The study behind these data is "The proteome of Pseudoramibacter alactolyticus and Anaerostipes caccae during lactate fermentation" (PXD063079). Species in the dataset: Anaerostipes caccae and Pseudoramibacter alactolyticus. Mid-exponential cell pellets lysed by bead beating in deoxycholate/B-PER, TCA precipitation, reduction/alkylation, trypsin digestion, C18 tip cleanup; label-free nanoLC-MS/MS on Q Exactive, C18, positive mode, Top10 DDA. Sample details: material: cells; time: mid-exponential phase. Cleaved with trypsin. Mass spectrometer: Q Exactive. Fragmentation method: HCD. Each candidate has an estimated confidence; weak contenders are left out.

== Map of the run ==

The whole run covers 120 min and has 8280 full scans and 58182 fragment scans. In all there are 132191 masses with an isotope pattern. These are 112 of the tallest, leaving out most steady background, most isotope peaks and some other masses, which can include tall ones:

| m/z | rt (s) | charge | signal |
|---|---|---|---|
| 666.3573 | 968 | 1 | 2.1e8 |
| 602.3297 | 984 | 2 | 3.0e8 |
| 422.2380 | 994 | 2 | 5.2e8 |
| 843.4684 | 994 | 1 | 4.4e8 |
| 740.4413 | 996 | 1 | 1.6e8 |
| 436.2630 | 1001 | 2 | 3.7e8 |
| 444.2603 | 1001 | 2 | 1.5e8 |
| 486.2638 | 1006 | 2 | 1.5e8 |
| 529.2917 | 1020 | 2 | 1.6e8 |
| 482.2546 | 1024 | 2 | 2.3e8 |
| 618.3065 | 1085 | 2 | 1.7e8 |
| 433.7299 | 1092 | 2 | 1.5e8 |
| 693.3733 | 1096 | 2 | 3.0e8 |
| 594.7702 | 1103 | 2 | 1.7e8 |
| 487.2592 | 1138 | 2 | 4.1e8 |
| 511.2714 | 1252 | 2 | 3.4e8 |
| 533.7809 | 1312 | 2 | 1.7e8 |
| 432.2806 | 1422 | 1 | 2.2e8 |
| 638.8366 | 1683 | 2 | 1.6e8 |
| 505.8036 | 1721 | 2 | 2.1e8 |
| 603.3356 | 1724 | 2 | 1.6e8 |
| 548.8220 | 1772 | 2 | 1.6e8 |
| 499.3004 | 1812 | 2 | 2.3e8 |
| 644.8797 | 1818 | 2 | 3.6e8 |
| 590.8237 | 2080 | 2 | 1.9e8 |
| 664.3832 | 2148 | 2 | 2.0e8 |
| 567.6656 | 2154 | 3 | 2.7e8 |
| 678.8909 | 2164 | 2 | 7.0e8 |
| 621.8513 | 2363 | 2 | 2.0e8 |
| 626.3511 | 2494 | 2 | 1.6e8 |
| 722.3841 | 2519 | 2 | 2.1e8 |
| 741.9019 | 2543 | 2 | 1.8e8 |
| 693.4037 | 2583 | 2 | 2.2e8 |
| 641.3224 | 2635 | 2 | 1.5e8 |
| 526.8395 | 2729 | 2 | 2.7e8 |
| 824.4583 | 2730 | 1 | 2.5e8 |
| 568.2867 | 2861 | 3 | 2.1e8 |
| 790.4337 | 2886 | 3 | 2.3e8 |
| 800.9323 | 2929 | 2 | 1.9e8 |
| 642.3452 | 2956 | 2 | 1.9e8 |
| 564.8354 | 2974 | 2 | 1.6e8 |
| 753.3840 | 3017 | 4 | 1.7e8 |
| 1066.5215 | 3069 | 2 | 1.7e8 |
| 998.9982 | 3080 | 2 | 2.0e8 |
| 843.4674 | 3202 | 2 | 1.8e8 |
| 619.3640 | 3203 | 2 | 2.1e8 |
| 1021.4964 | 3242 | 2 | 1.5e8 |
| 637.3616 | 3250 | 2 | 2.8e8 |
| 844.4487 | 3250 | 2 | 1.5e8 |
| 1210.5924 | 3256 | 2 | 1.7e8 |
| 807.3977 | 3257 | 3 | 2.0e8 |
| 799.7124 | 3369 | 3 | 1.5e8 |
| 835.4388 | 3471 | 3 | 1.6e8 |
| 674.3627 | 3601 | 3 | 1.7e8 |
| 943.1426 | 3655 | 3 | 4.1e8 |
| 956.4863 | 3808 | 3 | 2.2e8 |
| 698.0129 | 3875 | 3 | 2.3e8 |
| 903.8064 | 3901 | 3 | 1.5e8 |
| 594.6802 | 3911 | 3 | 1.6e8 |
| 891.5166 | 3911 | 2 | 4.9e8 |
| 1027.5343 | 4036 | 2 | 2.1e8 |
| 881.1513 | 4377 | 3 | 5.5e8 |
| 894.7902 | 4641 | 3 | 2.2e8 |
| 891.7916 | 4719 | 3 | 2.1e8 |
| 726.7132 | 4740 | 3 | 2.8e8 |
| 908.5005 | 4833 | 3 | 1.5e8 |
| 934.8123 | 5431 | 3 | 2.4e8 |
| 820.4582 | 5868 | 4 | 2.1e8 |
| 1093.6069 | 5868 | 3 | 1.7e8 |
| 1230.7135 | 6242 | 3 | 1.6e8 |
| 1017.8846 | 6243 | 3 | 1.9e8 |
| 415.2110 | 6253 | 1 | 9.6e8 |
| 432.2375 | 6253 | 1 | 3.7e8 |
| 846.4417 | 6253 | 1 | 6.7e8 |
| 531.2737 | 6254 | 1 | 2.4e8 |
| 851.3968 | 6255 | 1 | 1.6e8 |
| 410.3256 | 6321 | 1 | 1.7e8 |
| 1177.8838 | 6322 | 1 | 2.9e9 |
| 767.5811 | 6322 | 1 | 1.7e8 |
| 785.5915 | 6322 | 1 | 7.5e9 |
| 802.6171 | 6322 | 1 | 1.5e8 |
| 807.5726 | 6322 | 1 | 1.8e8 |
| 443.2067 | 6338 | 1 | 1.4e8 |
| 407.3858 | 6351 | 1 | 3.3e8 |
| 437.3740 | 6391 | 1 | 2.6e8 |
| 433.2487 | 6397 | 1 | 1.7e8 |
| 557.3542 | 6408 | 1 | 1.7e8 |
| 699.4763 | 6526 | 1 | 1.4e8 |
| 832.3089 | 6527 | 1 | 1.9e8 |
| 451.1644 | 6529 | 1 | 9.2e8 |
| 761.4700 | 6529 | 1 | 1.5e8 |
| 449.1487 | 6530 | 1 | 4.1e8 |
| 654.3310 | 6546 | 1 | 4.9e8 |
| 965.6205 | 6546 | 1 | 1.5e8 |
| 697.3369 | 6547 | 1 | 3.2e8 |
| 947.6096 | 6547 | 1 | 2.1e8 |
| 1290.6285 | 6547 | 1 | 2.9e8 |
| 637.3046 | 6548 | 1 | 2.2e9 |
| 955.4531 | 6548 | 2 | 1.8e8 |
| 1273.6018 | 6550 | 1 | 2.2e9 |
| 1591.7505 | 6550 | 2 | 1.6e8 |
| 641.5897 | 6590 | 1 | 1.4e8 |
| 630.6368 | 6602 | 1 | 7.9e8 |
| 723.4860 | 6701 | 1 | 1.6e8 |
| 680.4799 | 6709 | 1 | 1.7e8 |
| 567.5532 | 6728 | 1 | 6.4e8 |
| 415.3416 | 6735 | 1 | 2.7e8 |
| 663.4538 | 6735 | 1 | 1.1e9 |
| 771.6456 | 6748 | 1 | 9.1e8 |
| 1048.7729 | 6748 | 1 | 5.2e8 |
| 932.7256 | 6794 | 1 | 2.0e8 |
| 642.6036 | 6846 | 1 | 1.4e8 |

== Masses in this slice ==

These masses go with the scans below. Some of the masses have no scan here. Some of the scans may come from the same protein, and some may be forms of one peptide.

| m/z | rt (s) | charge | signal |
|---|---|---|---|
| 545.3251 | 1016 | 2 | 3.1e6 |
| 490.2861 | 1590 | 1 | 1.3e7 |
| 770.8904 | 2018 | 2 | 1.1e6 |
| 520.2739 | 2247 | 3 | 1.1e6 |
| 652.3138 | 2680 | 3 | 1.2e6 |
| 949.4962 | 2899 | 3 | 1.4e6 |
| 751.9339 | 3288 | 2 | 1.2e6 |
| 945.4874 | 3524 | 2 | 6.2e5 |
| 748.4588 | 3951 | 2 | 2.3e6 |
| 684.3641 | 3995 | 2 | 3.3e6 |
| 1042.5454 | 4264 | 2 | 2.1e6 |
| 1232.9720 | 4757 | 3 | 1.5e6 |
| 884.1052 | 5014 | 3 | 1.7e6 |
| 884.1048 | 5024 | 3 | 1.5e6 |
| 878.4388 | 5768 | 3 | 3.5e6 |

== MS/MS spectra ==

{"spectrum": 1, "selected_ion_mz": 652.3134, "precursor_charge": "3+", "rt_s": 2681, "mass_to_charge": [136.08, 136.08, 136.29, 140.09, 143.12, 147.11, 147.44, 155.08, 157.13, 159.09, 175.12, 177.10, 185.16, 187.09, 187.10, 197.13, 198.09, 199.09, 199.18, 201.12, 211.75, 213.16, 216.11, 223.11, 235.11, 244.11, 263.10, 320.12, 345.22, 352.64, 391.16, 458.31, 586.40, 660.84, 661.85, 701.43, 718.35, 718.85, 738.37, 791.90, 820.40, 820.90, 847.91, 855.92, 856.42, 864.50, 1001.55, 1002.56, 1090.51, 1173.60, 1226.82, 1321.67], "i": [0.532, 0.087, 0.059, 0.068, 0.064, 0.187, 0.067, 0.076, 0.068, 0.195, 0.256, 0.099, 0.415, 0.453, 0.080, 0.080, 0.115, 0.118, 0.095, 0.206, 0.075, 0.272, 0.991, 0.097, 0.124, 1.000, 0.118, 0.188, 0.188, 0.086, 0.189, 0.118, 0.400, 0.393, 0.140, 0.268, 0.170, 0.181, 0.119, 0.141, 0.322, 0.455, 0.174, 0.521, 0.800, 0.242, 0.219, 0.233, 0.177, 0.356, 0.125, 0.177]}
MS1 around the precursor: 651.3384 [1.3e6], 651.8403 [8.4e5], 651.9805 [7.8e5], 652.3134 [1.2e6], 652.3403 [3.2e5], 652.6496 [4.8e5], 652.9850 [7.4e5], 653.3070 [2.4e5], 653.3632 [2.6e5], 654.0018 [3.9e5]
Peaks accounted for: 175.12 -> y1, 345.22 -> y3, 458.31 -> y4, 586.40 -> y5, 701.43 -> y6, 864.50 -> y7, 1001.55 -> y8, 1173.60 -> y10, 660.84 -> y11++, 718.35 -> y12++, 820.40 -> y14++, 855.92 -> y15++, 244.11 -> b2, 216.11 -> a2, 320.12 -> internal-GFD, 391.16 -> internal-AGFD, 136.08 -> immonium Y, 159.09 -> immonium W, 718.85 -> y12++ iso1, 820.90 -> y14++ iso1, 856.42 -> y15++ iso1, 1002.56 -> y8 iso1
Candidates:
* GWAGFDFGDHYDKLGIR as its M+1 isotope | 99%

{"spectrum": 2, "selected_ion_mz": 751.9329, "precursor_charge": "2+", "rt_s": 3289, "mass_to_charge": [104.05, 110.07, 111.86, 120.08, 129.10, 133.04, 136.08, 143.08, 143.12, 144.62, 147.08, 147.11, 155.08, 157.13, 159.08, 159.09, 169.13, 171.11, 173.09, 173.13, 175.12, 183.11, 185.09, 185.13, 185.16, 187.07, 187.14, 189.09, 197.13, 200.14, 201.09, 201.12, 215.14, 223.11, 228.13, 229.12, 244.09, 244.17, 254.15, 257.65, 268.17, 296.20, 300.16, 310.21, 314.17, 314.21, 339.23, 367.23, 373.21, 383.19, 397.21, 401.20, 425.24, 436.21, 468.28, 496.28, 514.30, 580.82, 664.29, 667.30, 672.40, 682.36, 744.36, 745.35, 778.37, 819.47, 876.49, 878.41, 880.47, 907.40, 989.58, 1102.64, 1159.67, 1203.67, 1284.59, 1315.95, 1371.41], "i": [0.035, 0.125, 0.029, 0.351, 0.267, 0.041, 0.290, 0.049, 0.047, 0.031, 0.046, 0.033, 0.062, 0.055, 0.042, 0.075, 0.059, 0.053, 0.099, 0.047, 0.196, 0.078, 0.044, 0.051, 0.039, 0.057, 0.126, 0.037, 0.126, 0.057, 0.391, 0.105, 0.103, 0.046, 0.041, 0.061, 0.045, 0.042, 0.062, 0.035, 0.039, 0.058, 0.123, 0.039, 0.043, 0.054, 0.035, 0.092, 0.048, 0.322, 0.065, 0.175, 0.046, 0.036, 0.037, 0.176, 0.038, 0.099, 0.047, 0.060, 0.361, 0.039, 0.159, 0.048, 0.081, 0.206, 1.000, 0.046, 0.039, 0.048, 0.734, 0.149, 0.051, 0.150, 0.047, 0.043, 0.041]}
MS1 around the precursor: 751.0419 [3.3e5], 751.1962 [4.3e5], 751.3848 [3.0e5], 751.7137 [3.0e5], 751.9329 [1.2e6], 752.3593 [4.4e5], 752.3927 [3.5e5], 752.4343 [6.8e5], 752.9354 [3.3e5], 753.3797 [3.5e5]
Peaks accounted for: 175.12 -> y1, 672.40 -> y6, 819.47 -> y7, 876.49 -> y8, 989.58 -> y9, 201.09 -> b2, 300.16 -> b3, 401.20 -> b4, 383.19 -> b4-H2O, 496.28 -> b5-H2O, 173.09 -> a2, 373.21 -> a4, 143.12 -> internal-LG-CO, 171.11 -> internal-LG, 173.13 -> internal-VT-CO, 183.11 -> internal-VT-H2O, 187.14 -> internal-TI-CO, 189.09 -> internal-TS, 197.13 -> internal-TI-H2O, 201.12 -> internal-VT, 215.14 -> internal-TI, 229.12 -> internal-EV, 296.20 -> internal-VTI-H2O, 314.21 -> internal-VTI, 120.08 -> immonium F
Candidates:
* AEVTILGFPTSVIR | 99%

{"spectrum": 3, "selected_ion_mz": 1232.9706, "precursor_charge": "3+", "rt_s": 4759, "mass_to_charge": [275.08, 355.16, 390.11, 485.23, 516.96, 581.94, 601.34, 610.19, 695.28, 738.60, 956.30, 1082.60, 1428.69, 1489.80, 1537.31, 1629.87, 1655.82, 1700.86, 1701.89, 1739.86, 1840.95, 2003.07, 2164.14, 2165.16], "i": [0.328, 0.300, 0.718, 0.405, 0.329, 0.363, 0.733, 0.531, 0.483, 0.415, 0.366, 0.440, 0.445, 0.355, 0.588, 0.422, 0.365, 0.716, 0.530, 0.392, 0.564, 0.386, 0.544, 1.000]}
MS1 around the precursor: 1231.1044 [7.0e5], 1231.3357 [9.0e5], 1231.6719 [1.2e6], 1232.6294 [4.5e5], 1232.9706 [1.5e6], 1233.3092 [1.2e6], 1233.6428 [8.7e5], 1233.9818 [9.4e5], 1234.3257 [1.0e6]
Peaks accounted for: 601.34 -> y5, 1840.95 -> y17, 2164.14 -> y20, 1082.60 -> y20++, 275.08 -> b2, 390.11 -> b3, 610.19 -> b5, 2165.16 -> y20 iso1
Candidates:
* NC[Carbamidomethyl]DYGIVGDVNVILPLLTQALDTGEKQPAPPM[Oxidation]IK as its M+1 isotope | 30%
* NC[Carbamidomethyl]DYGIVGDVN[Deamidated]VILPLLTQALDTGEKQPAPPM[Oxidation]IK | 25%
* another sequence or form | 45%
Either deamidation, or the instrument picked a heavier isotope.

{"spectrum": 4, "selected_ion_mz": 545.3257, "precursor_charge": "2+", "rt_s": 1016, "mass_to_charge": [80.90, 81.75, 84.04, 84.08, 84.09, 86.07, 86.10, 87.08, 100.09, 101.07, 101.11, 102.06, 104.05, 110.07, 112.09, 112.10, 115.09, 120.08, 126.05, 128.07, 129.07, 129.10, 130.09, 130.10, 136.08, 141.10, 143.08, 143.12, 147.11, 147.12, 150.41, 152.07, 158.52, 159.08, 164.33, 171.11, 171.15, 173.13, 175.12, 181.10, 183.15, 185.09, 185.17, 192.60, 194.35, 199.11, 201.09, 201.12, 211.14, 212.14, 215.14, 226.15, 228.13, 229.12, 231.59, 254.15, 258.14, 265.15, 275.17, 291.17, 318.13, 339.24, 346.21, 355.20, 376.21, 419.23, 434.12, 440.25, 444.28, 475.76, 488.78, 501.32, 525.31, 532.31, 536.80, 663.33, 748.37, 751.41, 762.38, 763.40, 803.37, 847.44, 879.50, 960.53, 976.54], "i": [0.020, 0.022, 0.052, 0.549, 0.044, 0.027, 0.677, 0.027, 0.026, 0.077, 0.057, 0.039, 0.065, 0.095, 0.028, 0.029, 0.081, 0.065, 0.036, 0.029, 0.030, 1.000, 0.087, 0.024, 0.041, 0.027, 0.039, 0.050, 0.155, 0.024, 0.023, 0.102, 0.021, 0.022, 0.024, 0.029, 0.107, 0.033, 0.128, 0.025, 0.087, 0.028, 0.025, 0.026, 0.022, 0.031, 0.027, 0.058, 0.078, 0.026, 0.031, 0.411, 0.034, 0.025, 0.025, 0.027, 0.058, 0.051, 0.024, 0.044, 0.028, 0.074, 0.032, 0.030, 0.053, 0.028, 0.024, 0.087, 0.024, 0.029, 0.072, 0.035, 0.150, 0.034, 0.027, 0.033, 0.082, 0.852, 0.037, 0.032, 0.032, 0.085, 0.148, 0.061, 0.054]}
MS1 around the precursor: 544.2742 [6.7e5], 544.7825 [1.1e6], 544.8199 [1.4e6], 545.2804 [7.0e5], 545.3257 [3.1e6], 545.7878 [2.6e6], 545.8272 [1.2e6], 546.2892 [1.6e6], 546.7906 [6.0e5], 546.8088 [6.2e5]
Peaks accounted for: 175.12 -> y1, 525.31 -> y5, 751.41 -> y7, 376.21 -> y7++, 879.50 -> y8, 440.25 -> y8++, 976.54 -> y9, 488.78 -> y9++, 211.14 -> b2, 339.24 -> b3, 183.15 -> a2, 254.15 -> internal-PVG, 355.20 -> internal-KPE, 84.04 -> immonium E-H2O, 84.08 -> immonium K-NH3, 86.10 -> immonium L/I, 101.11 -> immonium K, 102.06 -> immonium E, 112.09 -> immonium R-NH3
Candidates:
* IPKPEPVGPR | 90%

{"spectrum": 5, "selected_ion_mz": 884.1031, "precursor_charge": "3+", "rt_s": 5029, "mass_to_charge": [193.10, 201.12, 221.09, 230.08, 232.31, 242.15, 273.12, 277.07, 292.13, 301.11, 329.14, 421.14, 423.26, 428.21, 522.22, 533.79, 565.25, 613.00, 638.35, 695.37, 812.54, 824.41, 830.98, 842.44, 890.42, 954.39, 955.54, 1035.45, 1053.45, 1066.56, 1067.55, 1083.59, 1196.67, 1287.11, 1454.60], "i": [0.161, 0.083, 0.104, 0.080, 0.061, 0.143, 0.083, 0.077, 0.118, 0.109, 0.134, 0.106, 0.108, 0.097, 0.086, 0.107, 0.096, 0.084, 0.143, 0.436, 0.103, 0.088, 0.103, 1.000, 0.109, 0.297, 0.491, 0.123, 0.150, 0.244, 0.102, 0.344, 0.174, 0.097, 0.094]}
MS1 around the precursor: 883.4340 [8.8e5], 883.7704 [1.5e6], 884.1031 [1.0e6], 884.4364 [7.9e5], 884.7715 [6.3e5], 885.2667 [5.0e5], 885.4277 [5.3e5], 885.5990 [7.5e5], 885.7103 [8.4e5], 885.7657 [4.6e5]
Peaks accounted for: 423.26 -> y3, 638.35 -> y6, 695.37 -> y7, 842.44 -> y8, 955.54 -> y9, 1083.59 -> y10, 1196.67 -> y11, 221.09 -> b2, 292.13 -> b3, 954.39 -> b9, 1053.45 -> b10, 824.41 -> y8-H2O, 1066.56 -> y10-NH3, 533.79 -> y10-NH3++, 1287.11 -> y24-H2O++, 1035.45 -> b10-H2O, 193.10 -> a2, 230.08 -> internal-ND, 242.15 -> internal-LQ, 273.12 -> internal-GGTG, 301.11 -> internal-NDA, 329.14 -> internal-VND, 421.14 -> internal-ASDM[Oxidation]
Candidates:
* GYASDM[Oxidation]ALEVVNDALQIFGGTGYLK as its M+2 isotope | 80%
* GYASDM[Oxidation]ALEVVN[Deamidated]DALQIFGGTGYLK as its M+1 isotope | 5%
Either deamidation, or the instrument picked a heavier isotope.

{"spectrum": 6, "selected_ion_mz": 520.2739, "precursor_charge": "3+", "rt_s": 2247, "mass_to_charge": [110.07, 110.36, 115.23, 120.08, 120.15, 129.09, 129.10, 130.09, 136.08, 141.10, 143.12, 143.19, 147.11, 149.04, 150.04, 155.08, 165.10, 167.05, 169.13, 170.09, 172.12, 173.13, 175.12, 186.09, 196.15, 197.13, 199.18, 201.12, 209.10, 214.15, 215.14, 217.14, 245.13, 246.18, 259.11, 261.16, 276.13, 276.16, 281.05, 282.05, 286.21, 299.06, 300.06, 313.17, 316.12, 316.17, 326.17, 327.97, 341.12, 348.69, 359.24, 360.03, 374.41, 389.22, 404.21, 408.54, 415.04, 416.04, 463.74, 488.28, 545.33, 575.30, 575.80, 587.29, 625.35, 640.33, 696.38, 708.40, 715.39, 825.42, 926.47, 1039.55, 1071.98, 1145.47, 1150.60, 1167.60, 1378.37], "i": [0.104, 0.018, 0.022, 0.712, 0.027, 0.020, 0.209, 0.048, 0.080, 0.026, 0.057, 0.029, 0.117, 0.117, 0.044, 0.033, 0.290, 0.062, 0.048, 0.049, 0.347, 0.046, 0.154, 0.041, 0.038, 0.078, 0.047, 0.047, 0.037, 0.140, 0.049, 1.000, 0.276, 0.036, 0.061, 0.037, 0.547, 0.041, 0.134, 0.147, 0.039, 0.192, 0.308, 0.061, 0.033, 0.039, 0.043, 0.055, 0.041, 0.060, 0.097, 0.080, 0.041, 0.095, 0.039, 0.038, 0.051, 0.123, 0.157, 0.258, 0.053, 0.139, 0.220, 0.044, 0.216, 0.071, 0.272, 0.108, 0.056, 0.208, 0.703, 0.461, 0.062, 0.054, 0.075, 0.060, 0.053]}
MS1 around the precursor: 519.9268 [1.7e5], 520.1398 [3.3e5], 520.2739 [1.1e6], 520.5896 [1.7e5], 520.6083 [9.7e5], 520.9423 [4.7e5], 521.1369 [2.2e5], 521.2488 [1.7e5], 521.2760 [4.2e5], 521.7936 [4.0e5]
Peaks accounted for: 175.12 -> y1, 359.24 -> y3, 488.28 -> y4, 625.35 -> y5, 313.17 -> y5++, 696.38 -> y6, 348.69 -> y6++, 825.42 -> y7, 926.47 -> y8, 463.74 -> y8++, 1039.55 -> y9, 1167.60 -> y10, 245.13 -> b2, 404.21 -> y7-H2O++, 1150.60 -> y10-NH3, 575.30 -> y10-H2O++, 575.80 -> y10-NH3++, 217.14 -> a2, 197.13 -> internal-IT-H2O, 209.10 -> internal-AH, 215.14 -> internal-IT, 261.16 -> internal-LF, 276.13 -> internal-FQ, 389.22 -> internal-LFQ, 110.07 -> immonium H, 120.08 -> immonium F
Candidates:
* MLFQITEAHEALR | 99%

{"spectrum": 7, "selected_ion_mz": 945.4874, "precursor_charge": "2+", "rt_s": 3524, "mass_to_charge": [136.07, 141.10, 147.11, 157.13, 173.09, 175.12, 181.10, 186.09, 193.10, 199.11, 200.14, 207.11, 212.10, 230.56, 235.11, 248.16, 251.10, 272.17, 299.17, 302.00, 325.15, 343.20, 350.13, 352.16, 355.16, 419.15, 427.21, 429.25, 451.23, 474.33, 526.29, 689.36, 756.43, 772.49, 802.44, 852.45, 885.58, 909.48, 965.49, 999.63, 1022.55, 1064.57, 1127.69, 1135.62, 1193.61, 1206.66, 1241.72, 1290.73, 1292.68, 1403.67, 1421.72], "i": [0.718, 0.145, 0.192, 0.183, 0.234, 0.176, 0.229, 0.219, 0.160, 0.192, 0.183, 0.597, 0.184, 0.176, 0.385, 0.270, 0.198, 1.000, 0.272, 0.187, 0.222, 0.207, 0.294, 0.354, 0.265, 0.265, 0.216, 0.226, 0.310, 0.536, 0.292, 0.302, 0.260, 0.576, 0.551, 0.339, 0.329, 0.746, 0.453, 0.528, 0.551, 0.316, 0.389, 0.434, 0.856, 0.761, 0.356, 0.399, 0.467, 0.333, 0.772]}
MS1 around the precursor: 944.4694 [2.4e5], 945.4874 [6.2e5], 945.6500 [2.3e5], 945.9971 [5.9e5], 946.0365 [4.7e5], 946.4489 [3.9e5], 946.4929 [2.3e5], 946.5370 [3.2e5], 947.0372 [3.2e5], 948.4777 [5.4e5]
Peaks accounted for: 147.11 -> y1, 248.16 -> y2, 474.33 -> y4, 772.49 -> y7, 885.58 -> y8, 999.63 -> y9, 1127.69 -> y10, 1290.73 -> y11, 235.11 -> b2, 350.13 -> b3, 419.15 -> b4-H2O, 207.11 -> a2, 299.17 -> internal-IGQ, 136.07 -> immonium Y
Candidates:
* SFDSYYQNIGQILLTK | 99%

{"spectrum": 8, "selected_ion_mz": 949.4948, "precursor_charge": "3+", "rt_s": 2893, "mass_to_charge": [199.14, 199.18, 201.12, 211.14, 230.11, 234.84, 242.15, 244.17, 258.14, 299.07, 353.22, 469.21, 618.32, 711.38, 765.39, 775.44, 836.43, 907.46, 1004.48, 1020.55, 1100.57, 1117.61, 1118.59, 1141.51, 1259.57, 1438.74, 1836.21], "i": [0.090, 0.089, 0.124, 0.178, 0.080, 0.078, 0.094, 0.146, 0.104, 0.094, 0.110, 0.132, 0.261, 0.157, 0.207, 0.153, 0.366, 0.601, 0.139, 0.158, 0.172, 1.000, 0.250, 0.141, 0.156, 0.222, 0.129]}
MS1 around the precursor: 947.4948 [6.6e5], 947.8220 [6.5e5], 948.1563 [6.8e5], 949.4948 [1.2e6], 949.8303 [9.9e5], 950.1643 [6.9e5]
Peaks accounted for: 618.32 -> y6, 765.39 -> y7, 836.43 -> y8, 907.46 -> y9, 1020.55 -> y10, 1117.61 -> y11, 1438.74 -> y14, 258.14 -> y2-NH3, 1100.57 -> y11-NH3, 469.21 -> b6-H2O, 201.12 -> internal-LS, 211.14 -> internal-PI
Candidates:
* VDGGTGVILSAHTSLGTYPIAAFGSQAQK | 90%

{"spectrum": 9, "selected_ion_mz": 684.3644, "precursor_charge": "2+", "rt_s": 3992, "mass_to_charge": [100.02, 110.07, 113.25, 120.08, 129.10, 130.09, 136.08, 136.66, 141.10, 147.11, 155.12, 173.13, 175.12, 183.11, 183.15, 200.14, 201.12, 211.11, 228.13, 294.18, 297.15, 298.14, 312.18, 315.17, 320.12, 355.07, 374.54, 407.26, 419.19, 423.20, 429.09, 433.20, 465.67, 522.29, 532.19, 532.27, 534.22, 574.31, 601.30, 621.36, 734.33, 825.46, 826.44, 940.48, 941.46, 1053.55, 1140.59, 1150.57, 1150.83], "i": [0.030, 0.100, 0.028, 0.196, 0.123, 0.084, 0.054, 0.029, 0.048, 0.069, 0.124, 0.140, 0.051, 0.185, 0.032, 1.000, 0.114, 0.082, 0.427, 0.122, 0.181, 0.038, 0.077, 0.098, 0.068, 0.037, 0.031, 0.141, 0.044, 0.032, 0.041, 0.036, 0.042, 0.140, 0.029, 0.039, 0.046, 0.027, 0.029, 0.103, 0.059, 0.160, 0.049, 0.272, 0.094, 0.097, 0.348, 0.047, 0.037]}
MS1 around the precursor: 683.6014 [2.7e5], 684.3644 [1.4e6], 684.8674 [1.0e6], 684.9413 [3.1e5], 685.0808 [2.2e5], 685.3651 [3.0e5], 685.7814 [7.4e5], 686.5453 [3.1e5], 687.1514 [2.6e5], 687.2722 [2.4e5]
Peaks accounted for: 147.11 -> y1, 294.18 -> y2, 407.26 -> y3, 522.29 -> y4, 621.36 -> y5, 825.46 -> y7, 940.48 -> y8, 1053.55 -> y9, 1140.59 -> y10, 228.13 -> b2, 315.17 -> b3, 129.10 -> y1-H2O, 130.09 -> y1-NH3, 211.11 -> b2-NH3, 297.15 -> b3-H2O, 298.14 -> b3-NH3, 200.14 -> a2, 173.13 -> internal-LS-CO, 183.11 -> internal-LS-H2O, 201.12 -> internal-LS, 320.12 -> internal-DGF, 419.19 -> internal-DGFV, 120.08 -> immonium F
Candidates:
* NLSLDGFVDLFK | 99%

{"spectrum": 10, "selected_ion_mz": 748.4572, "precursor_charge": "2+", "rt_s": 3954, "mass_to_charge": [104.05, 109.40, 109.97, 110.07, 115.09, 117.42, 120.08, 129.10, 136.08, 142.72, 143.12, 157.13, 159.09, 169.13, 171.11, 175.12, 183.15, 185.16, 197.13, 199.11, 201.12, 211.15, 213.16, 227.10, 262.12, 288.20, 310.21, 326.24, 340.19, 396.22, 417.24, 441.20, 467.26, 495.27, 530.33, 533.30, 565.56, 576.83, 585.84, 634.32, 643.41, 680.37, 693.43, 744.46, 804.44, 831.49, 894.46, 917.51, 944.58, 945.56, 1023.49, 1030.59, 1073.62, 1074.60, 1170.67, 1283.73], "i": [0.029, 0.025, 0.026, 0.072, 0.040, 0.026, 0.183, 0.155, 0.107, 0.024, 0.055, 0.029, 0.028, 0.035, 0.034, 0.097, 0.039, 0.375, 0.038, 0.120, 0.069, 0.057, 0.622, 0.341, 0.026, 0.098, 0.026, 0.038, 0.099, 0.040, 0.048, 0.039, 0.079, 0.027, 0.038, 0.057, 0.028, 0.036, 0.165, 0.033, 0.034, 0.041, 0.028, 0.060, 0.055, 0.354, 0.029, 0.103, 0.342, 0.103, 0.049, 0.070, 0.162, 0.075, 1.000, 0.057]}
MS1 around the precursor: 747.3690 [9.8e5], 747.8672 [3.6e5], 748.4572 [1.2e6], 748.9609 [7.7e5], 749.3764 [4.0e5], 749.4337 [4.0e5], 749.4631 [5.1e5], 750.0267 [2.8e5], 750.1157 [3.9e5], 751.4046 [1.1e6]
Peaks accounted for: 175.12 -> y1, 288.20 -> y2, 417.24 -> y3, 530.33 -> y4, 643.41 -> y5, 744.46 -> y6, 831.49 -> y7, 944.58 -> y8, 1073.62 -> y9, 1170.67 -> y10, 585.84 -> y10++, 213.16 -> b2, 326.24 -> b3, 576.83 -> y10-H2O++, 185.16 -> a2, 183.15 -> internal-IP-CO, 199.11 -> internal-PE-CO, 201.12 -> internal-IS, 211.15 -> internal-IP, 227.10 -> internal-PE, 310.21 -> internal-VIP, 340.19 -> internal-IPE
Candidates:
* LVIPEISTLIELR | 99%

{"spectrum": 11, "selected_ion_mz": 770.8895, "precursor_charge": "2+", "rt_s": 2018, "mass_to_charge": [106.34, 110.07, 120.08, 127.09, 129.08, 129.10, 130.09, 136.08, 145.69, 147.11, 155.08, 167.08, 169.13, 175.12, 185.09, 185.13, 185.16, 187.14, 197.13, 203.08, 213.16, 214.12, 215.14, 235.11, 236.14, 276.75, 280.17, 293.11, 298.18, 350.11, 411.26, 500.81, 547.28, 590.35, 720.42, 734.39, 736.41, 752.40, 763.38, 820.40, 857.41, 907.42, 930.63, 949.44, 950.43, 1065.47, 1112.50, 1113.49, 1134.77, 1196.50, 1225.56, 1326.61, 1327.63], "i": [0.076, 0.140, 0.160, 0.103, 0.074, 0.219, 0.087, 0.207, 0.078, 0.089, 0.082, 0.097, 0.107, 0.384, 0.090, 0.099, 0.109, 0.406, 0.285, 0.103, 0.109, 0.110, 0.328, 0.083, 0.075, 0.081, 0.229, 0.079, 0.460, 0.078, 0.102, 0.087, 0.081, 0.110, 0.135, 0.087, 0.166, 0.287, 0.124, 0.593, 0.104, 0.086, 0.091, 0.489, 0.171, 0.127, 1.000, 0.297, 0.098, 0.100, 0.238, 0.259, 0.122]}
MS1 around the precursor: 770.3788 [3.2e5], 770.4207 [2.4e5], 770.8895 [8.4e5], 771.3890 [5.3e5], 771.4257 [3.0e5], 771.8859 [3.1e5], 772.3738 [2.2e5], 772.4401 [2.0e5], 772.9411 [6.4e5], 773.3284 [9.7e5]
Peaks accounted for: 175.12 -> y1, 763.38 -> y6, 820.40 -> y7, 949.44 -> y8, 1112.50 -> y9, 215.14 -> b2, 197.13 -> b2-H2O, 298.18 -> b3-H2O, 411.26 -> b4-H2O, 187.14 -> a2, 293.11 -> internal-YE, 136.08 -> immonium Y
Candidates:
* ITTIYEGTNEIMR | 99%

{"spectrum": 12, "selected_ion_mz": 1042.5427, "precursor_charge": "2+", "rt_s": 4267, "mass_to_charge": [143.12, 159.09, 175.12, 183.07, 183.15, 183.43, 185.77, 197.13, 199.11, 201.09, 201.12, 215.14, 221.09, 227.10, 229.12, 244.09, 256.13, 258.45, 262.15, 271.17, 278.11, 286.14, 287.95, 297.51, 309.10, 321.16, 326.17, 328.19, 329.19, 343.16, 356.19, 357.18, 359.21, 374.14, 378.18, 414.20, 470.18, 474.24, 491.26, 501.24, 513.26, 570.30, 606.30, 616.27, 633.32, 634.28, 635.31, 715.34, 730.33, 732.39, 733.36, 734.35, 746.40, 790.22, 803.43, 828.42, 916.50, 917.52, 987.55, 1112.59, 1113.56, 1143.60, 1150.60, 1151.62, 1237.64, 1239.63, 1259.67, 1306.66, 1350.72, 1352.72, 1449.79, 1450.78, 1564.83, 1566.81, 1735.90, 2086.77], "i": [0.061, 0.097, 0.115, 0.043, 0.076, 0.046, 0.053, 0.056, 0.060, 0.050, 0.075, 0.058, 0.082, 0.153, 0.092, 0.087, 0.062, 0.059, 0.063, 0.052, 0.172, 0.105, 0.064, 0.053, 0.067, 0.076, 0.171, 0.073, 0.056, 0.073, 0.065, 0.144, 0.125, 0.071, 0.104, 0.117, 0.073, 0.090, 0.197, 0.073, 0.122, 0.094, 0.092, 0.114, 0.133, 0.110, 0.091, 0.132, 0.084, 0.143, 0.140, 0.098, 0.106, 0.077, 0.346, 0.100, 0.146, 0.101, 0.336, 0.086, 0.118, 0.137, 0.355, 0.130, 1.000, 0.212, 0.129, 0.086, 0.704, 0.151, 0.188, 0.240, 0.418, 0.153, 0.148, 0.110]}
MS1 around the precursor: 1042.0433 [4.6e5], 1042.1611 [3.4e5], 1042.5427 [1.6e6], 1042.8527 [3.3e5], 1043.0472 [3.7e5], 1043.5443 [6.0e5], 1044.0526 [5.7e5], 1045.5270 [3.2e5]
Peaks accounted for: 175.12 -> y1, 262.15 -> y2, 633.32 -> y5, 732.39 -> y6, 803.43 -> y7, 916.50 -> y8, 987.55 -> y9, 1150.60 -> y10, 1237.64 -> y11, 1350.72 -> y12, 1449.79 -> y13, 1564.83 -> y14, 221.09 -> b2, 278.11 -> b3, 634.28 -> b7, 733.36 -> b8, 1450.78 -> b15, 501.24 -> b6-H2O, 616.27 -> b7-H2O, 715.34 -> b8-H2O, 828.42 -> b9-H2O, 201.12 -> internal-IS, 229.12 -> internal-LD, 286.14 -> internal-GLD, 357.18 -> internal-AGLD
Candidates:
* YGGAGLDVISYAIAVEELSR as its M+1 isotope | 99%

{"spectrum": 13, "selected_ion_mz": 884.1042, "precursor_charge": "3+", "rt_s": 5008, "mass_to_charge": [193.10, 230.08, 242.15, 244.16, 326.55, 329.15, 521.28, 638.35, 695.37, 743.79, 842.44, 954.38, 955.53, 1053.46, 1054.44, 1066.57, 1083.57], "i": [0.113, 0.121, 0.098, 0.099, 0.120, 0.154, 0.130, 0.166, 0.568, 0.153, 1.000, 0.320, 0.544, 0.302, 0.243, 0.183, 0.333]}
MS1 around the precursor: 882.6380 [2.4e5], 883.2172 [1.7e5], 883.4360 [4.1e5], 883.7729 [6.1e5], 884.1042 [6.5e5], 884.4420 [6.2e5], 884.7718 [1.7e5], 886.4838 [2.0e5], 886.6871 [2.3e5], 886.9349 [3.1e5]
Peaks accounted for: 638.35 -> y6, 695.37 -> y7, 842.44 -> y8, 955.53 -> y9, 1083.57 -> y10, 954.38 -> b9, 1053.46 -> b10, 1066.57 -> y10-NH3, 193.10 -> a2, 230.08 -> internal-ND, 242.15 -> internal-LQ, 329.15 -> internal-VND
Candidates:
* GYASDM[Oxidation]ALEVVNDALQIFGGTGYLK as its M+2 isotope | 85%
* another sequence or form | 15%

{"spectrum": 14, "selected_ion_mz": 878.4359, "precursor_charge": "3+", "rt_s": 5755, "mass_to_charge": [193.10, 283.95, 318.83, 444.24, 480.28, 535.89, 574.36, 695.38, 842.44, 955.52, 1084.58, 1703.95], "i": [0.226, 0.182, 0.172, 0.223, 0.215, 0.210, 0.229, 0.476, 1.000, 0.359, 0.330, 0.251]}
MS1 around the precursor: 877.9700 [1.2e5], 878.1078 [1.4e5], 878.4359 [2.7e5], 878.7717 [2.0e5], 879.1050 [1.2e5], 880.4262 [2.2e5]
Peaks accounted for: 480.28 -> y4, 695.38 -> y7, 842.44 -> y8, 955.52 -> y9, 193.10 -> a2
Candidates:
* GYASDMALEVVNDALQIFGGTGYLK as its M+1 isotope | 30%
* GYASDMALEVVNDALQ[Deamidated]IFGGTGYLK | 20%
* GYASDMALEVVN[Deamidated]DALQIFGGTGYLK | 10%
* another sequence or form | 40%
Either deamidation, or the instrument picked a heavier isotope.

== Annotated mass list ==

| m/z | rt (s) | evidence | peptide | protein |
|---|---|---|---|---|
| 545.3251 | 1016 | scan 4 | IPKPEPVGPR | Rubredoxin (E6MIQ6) |
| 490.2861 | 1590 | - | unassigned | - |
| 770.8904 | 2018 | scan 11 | ITTIYEGTNEIMR | Rubredoxin (E6MIQ6) |
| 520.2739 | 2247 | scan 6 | MLFQITEAHEALR | Rubredoxin (E6MIQ6) |
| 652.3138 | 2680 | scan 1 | GWAGFDFGDHYDKLGIR as its M+1 isotope | Rubredoxin (E6MIQ6) |
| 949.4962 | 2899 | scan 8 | VDGGTGVILSAHTSLGTYPIAAFGSQAQK | Rubredoxin (E6MIQ6) |
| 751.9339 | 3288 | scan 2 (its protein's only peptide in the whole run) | AEVTILGFPTSVIR | Peptidase S24/S26A/S26B/S26C domain-containing protein (E6MFE8) (rests on one peptide) |
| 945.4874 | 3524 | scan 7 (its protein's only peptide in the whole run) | SFDSYYQNIGQILLTK | proB (rests on one peptide) |
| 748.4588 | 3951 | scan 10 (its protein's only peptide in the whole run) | LVIPEISTLIELR | Putative sugar-binding domain protein (E6MEK6) (rests on one peptide) |
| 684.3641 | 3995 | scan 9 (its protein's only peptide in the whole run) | NLSLDGFVDLFK | Methyltransferase domain protein (E6MFT5) (rests on one peptide) |
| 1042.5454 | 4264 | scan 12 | YGGAGLDVISYAIAVEELSR as its M+1 isotope | Rubredoxin (E6MIQ6) |
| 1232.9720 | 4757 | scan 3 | NC[Carbamidomethyl]DYGIVGDVNVILPLLTQALDTGEKQPAPPM[Oxidation]IK as its M+1 isotope (only a guess) | Rubredoxin (E6MIQ6), if the peptide is right |
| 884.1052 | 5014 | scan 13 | GYASDM[Oxidation]ALEVVNDALQIFGGTGYLK as its M+2 isotope | Rubredoxin (E6MIQ6) |
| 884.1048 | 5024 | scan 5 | GYASDM[Oxidation]ALEVVNDALQIFGGTGYLK as its M+2 isotope (uncertain) | Rubredoxin (E6MIQ6) |
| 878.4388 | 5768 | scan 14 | GYASDMALEVVNDALQIFGGTGYLK as its M+1 isotope (only a guess) | Rubredoxin (E6MIQ6), if the peptide is right |

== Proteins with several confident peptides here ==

- Scans 1, 4, 5, 6, 8, 11, 12 and 13: 7 peptides of Rubredoxin (HMP0721_1891, E6MIQ6). These scans cover residues 1-13, 59-107, 189-205, 321-345, 358-370 and 581-590 of its 639 residues. Scans 3 and 14 may belong here too.